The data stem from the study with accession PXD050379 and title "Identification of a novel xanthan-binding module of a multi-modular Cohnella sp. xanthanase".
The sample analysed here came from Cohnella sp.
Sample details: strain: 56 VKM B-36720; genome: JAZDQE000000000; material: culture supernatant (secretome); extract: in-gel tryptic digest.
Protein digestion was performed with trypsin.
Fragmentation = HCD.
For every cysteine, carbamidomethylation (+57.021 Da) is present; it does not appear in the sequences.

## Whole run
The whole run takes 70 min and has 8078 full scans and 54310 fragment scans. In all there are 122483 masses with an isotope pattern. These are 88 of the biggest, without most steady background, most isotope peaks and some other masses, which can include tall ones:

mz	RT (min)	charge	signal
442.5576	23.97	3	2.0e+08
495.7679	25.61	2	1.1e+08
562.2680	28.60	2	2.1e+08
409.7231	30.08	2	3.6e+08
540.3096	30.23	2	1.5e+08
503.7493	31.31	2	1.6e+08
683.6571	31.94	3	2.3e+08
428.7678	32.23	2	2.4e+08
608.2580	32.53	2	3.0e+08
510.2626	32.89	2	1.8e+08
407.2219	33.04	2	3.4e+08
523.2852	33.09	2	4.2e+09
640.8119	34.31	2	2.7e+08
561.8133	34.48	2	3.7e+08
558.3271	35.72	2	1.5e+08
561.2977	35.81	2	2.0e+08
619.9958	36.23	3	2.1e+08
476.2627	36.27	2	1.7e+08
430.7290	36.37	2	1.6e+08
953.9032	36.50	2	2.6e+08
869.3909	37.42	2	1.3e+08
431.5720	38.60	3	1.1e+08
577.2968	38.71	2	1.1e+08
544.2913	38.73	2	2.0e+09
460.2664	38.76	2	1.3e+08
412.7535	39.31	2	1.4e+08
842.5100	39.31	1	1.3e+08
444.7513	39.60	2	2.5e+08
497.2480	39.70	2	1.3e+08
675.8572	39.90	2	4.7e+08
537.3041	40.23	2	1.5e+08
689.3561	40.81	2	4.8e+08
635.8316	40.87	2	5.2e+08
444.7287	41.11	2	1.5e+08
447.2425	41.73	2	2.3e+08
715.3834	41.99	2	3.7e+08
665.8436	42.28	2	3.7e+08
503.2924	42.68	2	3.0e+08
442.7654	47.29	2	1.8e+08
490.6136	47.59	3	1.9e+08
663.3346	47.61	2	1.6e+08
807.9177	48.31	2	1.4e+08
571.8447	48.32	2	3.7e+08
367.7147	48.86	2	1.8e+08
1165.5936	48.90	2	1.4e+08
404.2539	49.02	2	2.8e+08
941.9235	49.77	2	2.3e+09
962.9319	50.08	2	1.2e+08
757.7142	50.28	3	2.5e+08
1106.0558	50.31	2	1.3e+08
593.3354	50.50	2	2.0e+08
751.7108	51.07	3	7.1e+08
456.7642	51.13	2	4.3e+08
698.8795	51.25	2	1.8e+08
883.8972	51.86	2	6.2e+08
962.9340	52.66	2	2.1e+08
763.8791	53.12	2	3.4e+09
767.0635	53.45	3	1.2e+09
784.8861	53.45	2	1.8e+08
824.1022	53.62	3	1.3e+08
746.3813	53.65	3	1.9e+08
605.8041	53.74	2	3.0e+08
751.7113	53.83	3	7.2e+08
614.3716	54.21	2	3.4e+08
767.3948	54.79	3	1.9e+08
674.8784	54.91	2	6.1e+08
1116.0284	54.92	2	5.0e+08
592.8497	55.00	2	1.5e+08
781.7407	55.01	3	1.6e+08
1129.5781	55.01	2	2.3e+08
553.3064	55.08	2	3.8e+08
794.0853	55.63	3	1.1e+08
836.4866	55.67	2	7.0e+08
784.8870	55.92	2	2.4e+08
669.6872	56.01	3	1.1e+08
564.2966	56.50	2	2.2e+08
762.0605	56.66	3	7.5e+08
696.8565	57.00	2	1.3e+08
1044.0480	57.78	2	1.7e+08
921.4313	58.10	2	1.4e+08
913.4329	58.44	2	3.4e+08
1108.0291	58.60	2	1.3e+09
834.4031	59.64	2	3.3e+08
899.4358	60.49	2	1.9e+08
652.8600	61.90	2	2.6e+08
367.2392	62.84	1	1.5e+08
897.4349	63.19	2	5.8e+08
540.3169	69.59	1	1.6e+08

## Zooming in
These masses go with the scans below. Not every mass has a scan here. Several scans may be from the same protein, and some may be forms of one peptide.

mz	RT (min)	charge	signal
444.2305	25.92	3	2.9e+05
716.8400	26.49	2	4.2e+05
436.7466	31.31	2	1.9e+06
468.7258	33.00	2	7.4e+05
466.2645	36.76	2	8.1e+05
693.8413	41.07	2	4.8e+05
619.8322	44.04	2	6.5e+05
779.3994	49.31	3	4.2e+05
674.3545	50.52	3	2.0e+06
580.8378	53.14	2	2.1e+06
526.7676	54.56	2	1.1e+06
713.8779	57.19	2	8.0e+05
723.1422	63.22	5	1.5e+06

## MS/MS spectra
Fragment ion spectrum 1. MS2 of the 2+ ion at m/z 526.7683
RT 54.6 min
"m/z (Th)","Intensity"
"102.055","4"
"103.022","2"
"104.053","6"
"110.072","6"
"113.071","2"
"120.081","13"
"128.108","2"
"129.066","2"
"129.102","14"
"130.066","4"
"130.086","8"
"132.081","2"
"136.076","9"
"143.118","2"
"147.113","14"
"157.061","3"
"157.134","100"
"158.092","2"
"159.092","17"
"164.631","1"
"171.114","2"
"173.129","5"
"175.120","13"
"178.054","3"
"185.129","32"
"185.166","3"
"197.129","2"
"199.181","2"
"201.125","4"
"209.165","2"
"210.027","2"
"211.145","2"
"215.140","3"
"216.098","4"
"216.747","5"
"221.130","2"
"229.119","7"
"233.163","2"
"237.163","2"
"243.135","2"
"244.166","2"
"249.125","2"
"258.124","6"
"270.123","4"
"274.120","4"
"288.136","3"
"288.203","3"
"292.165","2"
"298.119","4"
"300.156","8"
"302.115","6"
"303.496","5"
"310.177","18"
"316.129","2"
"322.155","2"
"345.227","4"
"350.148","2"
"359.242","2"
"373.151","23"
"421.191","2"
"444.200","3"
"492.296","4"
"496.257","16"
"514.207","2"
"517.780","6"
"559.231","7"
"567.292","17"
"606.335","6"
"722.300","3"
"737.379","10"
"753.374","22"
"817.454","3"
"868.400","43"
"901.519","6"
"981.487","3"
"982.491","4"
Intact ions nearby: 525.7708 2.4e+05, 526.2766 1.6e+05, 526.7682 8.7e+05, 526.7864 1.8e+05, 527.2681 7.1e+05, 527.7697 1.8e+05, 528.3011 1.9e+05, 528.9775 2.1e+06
Proposed peptide: ALDWAWYK
Assignment confidence: very high, 98%
Fragment assignments:
ion	m/z
y(1)-H2O	129.102
y(1)-NH3	130.086
immonium Y	136.076
y(1)	147.113
a(2)	157.134
immonium W	159.092
b(2)	185.129
int LD-CO	201.125
int LD	229.119
int WA	258.124
int DW-CO	274.120
y(2)-H2O	292.165
b(3)	300.156
int DW	302.115
y(2)	310.177
int WY-CO	322.155
int WY	350.148
int DWA	373.151
int AWY	421.191
y(3)	496.257
int DWAW	559.231
y(4)	567.292
y(5)	753.374
y(6)	868.400
y(7)	981.487

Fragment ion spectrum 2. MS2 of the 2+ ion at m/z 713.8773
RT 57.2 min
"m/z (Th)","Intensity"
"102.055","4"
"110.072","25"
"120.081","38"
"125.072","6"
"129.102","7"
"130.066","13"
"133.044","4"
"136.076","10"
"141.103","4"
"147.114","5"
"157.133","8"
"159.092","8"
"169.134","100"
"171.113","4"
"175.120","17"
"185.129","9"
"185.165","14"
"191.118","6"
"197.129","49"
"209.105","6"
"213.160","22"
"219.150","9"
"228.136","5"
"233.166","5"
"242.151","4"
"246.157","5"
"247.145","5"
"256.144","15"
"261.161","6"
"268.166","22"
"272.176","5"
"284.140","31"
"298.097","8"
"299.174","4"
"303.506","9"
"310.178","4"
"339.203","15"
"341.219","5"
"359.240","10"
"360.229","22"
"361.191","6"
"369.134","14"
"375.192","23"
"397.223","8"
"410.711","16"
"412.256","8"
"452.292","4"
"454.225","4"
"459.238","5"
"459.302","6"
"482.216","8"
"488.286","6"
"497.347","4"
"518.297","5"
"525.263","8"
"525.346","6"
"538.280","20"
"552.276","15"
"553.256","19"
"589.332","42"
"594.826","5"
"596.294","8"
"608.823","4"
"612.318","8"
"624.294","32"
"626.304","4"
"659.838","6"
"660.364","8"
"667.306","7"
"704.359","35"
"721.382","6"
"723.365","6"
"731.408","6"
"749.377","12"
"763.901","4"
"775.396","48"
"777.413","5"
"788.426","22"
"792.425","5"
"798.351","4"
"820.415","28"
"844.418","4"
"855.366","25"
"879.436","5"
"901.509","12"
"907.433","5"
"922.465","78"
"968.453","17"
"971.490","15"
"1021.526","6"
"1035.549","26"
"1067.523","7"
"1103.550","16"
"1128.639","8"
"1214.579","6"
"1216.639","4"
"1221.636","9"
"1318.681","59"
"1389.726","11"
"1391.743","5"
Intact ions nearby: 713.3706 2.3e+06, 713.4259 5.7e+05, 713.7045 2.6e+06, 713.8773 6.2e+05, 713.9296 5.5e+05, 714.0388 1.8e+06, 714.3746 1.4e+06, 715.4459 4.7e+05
Proposed peptide: VLFVIGMGNADYK
Assignment confidence: high, 90%
Fragment assignments:
ion	m/z
immonium F	120.081
y(1)-H2O	129.102
immonium Y	136.076
y(1)	147.114
a(2)	185.165
b(2)	213.160
y(2)	310.178
b(3)	360.229
b(4)	459.302
y(10)-H2O(2+)	525.263
y(6)	667.306
y(7)	798.351
y(8)	855.366
y(9)	968.453
y(10)	1067.523
y(11)	1214.579

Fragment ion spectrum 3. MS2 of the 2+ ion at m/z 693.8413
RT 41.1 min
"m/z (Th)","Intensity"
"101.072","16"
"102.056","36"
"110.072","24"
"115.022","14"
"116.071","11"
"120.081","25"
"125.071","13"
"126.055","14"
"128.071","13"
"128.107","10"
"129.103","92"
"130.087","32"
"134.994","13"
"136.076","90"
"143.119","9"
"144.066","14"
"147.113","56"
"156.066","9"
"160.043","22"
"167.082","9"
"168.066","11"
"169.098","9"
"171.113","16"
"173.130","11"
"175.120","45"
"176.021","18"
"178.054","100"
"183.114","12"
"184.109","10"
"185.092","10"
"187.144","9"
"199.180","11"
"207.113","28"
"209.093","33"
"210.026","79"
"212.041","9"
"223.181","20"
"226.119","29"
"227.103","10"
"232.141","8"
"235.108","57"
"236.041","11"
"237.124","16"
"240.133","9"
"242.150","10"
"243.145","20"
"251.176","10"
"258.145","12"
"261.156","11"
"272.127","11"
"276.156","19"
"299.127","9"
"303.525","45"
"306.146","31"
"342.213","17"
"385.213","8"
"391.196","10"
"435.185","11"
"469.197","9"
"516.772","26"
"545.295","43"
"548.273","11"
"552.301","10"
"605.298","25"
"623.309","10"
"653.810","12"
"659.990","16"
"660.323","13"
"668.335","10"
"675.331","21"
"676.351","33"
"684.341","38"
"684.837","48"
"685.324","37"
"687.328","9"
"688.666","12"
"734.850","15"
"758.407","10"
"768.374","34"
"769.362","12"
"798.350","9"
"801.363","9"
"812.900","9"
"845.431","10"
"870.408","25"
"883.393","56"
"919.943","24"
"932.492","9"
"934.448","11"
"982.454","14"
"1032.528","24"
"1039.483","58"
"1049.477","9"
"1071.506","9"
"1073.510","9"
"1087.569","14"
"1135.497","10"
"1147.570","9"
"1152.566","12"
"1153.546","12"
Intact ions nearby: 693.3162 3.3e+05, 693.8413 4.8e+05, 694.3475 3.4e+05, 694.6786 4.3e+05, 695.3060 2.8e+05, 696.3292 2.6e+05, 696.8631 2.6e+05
Proposed peptide: YAIGVDYGTQSGR
Assignment confidence: very high, 99%
Fragment assignments:
ion	m/z
immonium Q	101.072
immonium Y	136.076
y(1)	175.120
a(2)	207.113
y(2)	232.141
b(2)	235.108
int AIG	242.150
int GVD	272.127
int GVDY	435.185
y(5)	548.273
y(6)	605.298
p-H2O(2+)	684.837
p-NH3(2+)	685.324
y(7)	768.374
y(8)	883.393
y(9)	982.454
y(10)	1039.483
y(11)	1152.566

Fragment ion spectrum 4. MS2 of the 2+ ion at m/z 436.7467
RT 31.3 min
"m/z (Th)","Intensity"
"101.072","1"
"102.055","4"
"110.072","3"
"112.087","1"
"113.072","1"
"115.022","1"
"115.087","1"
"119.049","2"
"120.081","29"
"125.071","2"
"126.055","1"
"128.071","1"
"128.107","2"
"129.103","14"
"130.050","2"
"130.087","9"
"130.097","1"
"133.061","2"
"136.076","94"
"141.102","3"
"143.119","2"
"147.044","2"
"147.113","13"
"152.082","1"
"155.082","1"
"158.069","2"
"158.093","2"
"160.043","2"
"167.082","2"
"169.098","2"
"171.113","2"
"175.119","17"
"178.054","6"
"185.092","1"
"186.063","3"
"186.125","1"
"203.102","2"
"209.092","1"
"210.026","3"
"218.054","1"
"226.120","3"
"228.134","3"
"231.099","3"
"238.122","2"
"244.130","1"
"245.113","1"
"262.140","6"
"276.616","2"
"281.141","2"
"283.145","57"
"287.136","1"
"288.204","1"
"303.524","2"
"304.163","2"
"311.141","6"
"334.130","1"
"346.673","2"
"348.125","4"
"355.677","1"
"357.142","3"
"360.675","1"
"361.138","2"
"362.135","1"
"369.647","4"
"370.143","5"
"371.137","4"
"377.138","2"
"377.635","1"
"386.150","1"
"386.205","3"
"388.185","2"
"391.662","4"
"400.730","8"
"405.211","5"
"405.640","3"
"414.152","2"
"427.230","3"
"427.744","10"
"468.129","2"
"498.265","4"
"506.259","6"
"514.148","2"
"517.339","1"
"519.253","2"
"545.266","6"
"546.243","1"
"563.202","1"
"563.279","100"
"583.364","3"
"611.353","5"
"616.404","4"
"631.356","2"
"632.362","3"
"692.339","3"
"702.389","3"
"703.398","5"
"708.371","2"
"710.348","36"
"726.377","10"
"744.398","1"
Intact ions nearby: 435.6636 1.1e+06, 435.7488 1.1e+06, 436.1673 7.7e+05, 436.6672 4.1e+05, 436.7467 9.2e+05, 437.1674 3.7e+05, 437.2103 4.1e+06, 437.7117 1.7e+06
Proposed peptide: VAGQAIADK
Assignment confidence: low, 50%
Fragment assignments:
ion	m/z
immonium Q	101.072
y(1)-H2O	129.103
y(1)-NH3	130.087
a(2)	143.119
y(1)	147.113
b(2)	171.113
b(3)	228.134
y(2)-H2O	244.130
y(2)-NH3	245.113
y(2)	262.140
b(5)	427.230
p-H2O(2+)	427.744
b(7)	611.353
b(8)-H2O	708.371
b(8)	726.377

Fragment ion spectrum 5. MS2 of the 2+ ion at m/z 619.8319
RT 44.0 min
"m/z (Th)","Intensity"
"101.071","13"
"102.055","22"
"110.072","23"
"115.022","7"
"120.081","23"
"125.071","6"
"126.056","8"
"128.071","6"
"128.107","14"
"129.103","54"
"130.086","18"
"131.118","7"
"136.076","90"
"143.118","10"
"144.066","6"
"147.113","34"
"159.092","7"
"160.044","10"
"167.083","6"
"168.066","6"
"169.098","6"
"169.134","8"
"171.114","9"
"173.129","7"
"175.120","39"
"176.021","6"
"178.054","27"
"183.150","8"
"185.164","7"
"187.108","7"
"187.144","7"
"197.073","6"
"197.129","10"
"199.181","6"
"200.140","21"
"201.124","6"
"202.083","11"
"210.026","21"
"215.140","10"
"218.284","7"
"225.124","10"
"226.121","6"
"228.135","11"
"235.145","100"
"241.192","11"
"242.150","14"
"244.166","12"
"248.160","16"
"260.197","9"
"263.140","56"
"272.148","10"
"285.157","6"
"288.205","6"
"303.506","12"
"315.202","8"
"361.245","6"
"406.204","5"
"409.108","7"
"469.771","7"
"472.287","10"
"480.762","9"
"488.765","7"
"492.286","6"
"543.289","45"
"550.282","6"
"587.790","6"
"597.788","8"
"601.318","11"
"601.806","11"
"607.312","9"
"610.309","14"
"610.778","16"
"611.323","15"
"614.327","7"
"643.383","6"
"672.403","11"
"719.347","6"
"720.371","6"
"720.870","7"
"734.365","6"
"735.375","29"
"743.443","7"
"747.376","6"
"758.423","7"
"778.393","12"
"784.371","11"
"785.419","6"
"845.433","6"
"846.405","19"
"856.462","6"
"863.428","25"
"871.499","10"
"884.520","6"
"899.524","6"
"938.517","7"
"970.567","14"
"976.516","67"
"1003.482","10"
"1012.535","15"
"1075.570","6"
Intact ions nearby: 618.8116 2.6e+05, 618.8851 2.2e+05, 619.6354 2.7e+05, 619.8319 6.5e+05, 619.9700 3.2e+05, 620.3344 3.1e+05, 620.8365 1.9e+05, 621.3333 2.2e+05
Proposed peptide: YVLQQDMITK
Assignment confidence: very high, 99%
Fragment assignments:
ion	m/z
immonium Q	101.071
y(1)-H2O	129.103
y(1)-NH3	130.086
immonium Y	136.076
y(1)	147.113
a(2)	235.145
y(2)	248.160
b(2)	263.140
y(3)	361.245
y(8)(2+)	488.765
y(4)	492.286
y(5)	607.312
p-NH3(2+)	611.323
b(5)-H2O	614.327
y(6)	735.375
b(6)	747.376
y(7)-H2O	845.433
y(7)-NH3	846.405
y(7)	863.428
y(8)	976.516
y(9)	1075.570

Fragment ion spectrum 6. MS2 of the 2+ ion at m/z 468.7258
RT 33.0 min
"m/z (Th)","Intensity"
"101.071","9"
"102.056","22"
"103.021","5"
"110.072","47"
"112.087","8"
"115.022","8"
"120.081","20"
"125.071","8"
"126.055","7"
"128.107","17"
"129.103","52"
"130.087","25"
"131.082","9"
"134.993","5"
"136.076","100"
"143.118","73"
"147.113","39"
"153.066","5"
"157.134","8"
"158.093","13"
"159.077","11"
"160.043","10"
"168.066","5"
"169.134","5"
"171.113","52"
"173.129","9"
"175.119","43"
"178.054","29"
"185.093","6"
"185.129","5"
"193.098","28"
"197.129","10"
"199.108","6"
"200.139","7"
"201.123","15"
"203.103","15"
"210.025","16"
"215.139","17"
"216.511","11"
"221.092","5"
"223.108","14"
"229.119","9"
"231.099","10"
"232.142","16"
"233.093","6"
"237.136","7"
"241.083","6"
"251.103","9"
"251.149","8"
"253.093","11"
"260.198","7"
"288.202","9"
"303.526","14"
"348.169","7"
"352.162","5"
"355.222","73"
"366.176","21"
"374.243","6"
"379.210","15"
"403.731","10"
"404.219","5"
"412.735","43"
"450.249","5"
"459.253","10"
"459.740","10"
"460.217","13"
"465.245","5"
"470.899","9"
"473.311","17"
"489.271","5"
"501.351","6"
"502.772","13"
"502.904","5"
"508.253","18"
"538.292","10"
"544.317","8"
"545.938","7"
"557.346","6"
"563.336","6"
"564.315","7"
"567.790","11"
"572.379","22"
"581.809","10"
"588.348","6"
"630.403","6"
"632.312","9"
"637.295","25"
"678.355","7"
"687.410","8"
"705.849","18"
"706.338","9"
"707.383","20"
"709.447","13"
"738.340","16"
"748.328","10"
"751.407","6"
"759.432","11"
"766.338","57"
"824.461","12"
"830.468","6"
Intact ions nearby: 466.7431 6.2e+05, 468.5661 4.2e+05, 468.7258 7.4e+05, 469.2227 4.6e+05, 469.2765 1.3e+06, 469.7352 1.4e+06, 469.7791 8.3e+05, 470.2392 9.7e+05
Proposed peptide: AVEEEFGR
Assignment confidence: high, 95%
Fragment assignments:
ion	m/z
immonium E	102.056
immonium R-NH3	112.087
immonium F	120.081
a(2)	143.118
y(1)-NH3	158.093
b(2)	171.113
y(1)	175.119
y(2)	232.142
y(3)	379.210
p-NH3(2+)	460.217
y(4)	508.253
y(5)	637.295
y(6)-H2O	748.328
y(6)	766.338
Looks chimeric with: IDHVVNLK, charge 2, m/z 469.28; its peaks: y(1) 147.113, b(2) 229.119, y(2) 260.198, b(3) 366.176, y(3) 374.243, b(4) 465.245, y(4) 473.311, b(5) 564.315, y(5) 572.379, b(6) 678.355, y(7) 824.461

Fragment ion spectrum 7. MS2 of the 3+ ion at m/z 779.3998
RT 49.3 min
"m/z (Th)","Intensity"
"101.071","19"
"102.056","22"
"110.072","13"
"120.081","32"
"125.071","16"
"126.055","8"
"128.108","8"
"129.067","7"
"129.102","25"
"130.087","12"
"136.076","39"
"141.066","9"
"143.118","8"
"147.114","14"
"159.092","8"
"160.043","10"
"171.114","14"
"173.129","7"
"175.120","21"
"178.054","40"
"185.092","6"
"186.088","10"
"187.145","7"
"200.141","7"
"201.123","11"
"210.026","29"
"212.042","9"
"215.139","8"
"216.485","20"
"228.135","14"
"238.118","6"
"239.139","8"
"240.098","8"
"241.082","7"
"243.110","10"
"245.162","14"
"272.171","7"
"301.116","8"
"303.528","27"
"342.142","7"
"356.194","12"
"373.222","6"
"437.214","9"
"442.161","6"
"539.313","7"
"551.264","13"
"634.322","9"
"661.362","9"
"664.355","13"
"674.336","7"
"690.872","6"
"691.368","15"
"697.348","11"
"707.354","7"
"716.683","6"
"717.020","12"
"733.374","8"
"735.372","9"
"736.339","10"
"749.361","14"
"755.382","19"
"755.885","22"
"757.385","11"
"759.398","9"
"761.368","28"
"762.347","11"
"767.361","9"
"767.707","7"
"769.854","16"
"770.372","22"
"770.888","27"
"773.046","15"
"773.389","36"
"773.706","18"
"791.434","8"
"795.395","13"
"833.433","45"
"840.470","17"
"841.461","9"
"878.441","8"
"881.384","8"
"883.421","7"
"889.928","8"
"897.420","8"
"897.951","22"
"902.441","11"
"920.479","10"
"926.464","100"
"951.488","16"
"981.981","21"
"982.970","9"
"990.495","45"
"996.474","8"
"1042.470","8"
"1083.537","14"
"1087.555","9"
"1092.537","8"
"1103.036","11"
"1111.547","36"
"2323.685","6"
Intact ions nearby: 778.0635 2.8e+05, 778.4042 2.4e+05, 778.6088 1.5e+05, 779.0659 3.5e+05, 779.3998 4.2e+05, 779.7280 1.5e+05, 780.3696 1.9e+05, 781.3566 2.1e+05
Proposed peptide: IGGQQGEGVESTDRIFSTALNR isolated at M+1
Assignment confidence: very high, 99%
Fragment assignments:
ion	m/z
immonium Q	101.071
immonium E	102.056
immonium F	120.081
a(2)	143.118
b(2)	171.114
y(1)	175.120
a(3)	200.141
b(3)	228.135
int GGQ	243.110
b(4)	356.194
y(9)(2+)	539.313
y(6)	661.362
y(12)(2+)	690.872
y(12)(2+)+i	691.368
y(13)(2+)	755.382
y(13)(2+)+i	755.885
p-H2O(3+)	773.046
p-NH3(3+)	773.389
y(15)(2+)	833.433
y(16)(2+)	897.951
y(17)(2+)	926.464
y(18)-NH3(2+)	981.981
y(18)(2+)	990.495
b(11)	1042.470
y(21)-NH3(2+)	1103.036
y(21)(2+)	1111.547

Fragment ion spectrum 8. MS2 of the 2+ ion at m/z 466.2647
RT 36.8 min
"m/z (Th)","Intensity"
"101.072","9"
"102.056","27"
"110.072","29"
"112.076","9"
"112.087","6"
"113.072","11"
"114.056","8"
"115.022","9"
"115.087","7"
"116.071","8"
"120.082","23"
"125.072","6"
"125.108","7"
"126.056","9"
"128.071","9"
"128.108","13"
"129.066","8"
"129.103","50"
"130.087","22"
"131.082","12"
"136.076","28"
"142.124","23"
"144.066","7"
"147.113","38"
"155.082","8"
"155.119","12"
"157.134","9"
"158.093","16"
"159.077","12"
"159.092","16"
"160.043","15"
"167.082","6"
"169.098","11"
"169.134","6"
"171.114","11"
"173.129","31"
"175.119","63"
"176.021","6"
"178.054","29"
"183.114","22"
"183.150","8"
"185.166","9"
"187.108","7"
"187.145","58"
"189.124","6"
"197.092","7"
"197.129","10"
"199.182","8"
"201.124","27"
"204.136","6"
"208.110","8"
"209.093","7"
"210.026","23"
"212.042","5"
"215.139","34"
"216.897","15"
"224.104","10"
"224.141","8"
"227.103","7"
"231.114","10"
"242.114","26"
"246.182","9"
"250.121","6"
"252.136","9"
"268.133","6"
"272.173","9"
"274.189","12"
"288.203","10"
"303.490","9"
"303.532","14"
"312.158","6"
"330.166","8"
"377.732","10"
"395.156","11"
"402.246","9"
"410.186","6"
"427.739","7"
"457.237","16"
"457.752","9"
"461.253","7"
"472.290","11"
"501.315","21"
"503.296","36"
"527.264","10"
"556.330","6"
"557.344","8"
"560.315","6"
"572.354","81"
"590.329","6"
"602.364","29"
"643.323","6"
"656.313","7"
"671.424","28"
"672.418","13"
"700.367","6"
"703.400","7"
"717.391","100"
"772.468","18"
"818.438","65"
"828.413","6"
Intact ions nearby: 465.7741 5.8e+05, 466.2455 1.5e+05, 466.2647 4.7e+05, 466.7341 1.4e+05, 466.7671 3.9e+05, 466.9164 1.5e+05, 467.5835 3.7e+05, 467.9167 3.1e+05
Proposed peptide: ITDVTNLR
Assignment confidence: very high, 99%
Fragment assignments:
ion	m/z
immonium R-NH3	112.087
y(1)-NH3	158.093
y(1)	175.119
a(2)	187.145
b(2)-H2O	197.129
b(2)	215.139
y(2)	288.203
b(3)-H2O	312.158
b(3)	330.166
y(3)	402.246
p-NH3(2+)	457.752
y(4)	503.296
y(5)	602.364
y(6)-NH3	700.367
y(6)	717.391
y(7)	818.438

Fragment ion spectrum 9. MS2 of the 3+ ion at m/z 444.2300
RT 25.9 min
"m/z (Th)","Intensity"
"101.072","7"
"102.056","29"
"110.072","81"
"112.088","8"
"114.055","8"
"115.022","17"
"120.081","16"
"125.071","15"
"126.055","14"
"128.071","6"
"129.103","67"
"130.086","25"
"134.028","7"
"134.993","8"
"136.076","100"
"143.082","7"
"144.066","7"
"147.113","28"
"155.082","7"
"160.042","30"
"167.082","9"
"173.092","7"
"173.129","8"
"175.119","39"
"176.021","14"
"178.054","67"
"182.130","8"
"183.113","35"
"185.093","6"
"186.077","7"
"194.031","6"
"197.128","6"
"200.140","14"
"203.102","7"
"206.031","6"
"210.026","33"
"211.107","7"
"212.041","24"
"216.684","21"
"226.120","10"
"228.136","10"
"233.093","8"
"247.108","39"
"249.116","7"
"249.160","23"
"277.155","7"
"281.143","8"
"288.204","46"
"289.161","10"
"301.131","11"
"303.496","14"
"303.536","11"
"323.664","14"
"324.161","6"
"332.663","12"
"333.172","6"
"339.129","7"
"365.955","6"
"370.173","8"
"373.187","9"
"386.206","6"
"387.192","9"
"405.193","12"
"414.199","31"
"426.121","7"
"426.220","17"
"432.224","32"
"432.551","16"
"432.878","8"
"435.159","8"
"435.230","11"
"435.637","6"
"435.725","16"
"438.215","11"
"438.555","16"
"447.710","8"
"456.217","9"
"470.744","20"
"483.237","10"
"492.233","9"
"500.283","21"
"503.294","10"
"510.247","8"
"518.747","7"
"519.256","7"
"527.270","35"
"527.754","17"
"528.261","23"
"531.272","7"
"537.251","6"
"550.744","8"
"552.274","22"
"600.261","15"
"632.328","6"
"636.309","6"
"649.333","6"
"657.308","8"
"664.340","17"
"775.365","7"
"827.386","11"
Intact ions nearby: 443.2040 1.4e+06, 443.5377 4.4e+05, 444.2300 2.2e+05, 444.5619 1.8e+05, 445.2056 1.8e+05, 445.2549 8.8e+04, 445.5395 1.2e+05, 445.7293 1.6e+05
Proposed peptide: QVYIYHTHNR
Assignment confidence: very high, 99%
Fragment assignments:
ion	m/z
a(1)	101.072
immonium H	110.072
immonium R-NH3	112.088
immonium Y	136.076
y(1)	175.119
a(2)	200.140
b(2)-NH3	211.107
b(2)	228.136
y(2)	289.161
y(5)-H2O(2+)	323.664
y(5)(2+)	332.663
b(3)-H2O	373.187
y(6)-H2O(2+)	405.193
y(6)(2+)	414.199
y(3)	426.220
p-H2O(3+)	438.215
p-NH3(3+)	438.555
y(7)(2+)	470.744
y(4)-NH3	510.247
y(4)	527.270
y(8)(2+)	552.274
b(5)-H2O	649.333
y(5)	664.340
y(6)	827.386

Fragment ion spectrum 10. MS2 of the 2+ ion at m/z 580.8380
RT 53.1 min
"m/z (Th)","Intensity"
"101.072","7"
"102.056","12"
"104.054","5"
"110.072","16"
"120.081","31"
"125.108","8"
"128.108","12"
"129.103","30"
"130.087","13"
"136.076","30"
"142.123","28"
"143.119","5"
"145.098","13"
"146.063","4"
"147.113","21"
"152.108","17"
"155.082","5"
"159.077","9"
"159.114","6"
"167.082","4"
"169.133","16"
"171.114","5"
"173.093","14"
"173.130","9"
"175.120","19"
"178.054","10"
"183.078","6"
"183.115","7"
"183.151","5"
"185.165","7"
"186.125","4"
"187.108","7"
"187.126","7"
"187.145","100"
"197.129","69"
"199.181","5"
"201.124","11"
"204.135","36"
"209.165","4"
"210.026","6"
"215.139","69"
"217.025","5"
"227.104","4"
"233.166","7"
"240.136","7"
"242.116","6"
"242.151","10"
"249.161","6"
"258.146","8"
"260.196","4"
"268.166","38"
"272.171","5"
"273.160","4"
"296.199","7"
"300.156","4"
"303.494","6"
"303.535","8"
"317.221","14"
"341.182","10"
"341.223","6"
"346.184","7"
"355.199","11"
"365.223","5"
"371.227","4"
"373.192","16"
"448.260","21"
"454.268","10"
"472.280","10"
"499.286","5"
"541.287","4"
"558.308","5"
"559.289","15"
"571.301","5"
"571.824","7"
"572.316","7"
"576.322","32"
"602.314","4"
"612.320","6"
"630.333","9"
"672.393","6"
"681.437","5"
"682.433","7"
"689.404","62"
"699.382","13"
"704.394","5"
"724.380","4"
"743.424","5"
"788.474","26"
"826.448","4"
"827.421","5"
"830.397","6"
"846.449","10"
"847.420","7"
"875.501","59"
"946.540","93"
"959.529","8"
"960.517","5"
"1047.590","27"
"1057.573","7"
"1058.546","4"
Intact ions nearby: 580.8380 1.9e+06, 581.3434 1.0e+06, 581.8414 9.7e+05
Proposed peptide: LTASVIQMIGK
Assignment confidence: very high, 99%
Fragment assignments:
ion	m/z
immonium Q	101.072
immonium M	104.054
y(1)-H2O	129.103
y(1)-NH3	130.087
int IG-CO	143.119
int TA-CO	145.098
y(1)	147.113
int TA-H2O	155.082
int AS	159.077
int IG	171.114
int TA	173.093
y(2)-H2O	186.125
y(2)-NH3	187.108
a(2)	187.145
b(2)-H2O	197.129
y(2)	204.135
b(2)	215.139
int ASV-H2O	240.136
int IQ	242.151
int ASV	258.146
b(3)-H2O	268.166
y(3)	317.221
b(4)-H2O	355.199
int IQM	373.192
y(4)	448.260
b(5)-H2O	454.268
b(5)	472.280
y(5)-NH3	559.289
y(5)	576.322
y(6)	689.404
y(7)	788.474
b(8)-H2O	826.448
y(8)	875.501
y(9)	946.540
y(10)	1047.590

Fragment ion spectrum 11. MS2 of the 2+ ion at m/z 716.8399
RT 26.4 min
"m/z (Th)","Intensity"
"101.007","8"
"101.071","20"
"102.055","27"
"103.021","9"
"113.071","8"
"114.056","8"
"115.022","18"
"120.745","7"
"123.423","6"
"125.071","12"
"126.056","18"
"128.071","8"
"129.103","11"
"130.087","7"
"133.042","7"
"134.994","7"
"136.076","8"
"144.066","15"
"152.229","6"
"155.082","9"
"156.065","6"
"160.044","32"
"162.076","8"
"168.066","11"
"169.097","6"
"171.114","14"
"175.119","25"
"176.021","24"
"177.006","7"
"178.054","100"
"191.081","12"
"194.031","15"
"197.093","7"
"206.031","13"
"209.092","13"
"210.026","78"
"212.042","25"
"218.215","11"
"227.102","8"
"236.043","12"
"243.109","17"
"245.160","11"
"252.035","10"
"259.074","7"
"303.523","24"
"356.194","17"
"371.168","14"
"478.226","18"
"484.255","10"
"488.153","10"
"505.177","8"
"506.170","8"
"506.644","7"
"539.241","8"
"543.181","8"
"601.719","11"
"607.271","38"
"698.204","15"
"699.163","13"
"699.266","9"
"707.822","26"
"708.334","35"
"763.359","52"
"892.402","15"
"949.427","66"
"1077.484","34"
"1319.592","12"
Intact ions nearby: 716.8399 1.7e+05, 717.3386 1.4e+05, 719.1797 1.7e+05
Proposed peptide: IGGQQGEGVESTDR
Assignment confidence: very high, 99%
Fragment assignments:
ion	m/z
immonium Q	101.071
immonium E	102.055
b(2)	171.114
y(1)	175.119
int GGQ	243.109
b(4)	356.194
int GGQQ	371.168
y(4)	478.226
b(5)	484.255
y(10)(2+)	539.241
y(5)	607.271
p-NH3(2+)	708.334
y(7)	763.359
y(8)	892.402
y(9)	949.427
y(10)	1077.484
y(13)	1319.592

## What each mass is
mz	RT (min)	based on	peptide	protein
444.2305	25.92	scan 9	QVYIYHTHNR	Stage II sporulation protein P (A0ABT6TME4)
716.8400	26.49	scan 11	IGGQQGEGVESTDR	2-oxoacid:acceptor oxidoreductase subunit alpha (A0ABT6TH16)
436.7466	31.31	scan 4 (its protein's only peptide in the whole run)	VAGQAIADK (uncertain)	Extracellular solute-binding protein (A0ABT6TME3), if the peptide is right (rests on one peptide)
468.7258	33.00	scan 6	AVEEEFGR	2-oxoacid:acceptor oxidoreductase subunit alpha (A0ABT6TH16)
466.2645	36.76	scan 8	ITDVTNLR	Stage II sporulation protein P (A0ABT6TME4)
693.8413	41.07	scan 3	YAIGVDYGTQSGR	araB
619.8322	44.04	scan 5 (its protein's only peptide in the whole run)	YVLQQDMITK	Carbohydrate ABC transporter substrate-binding protein (CUT1 family) (A0A3D9KTA2) (rests on one peptide)
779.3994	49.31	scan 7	IGGQQGEGVESTDRIFSTALNR isolated at M+1	2-oxoacid:acceptor oxidoreductase subunit alpha (A0ABT6TH16)
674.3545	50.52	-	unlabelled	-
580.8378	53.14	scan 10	LTASVIQMIGK	Stage II sporulation protein P (A0ABT6TME4)
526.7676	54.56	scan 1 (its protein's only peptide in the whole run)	ALDWAWYK	Anti-sigma-W factor RsiW (A0ABT6T9M9) (rests on one peptide)
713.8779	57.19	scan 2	VLFVIGMGNADYK	Stage II sporulation protein P (A0ABT6TME4)
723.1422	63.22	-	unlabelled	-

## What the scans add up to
- Scans 2, 8, 9 and 10: 4 peptides of Stage II sporulation protein P (KB449_23725, A0ABT6TME4, Cohnella hashimotonis). These scans cover residues 64-74, 132-139, 203-212 and 320-332 of its 413 residues.
- Scans 6, 7 and 11: 3 peptides of 2-oxoacid:acceptor oxidoreductase subunit alpha (KB449_14230, A0ABT6TH16, Cohnella hashimotonis). These scans cover residues 9-30 and 150-157 of its 581 residues.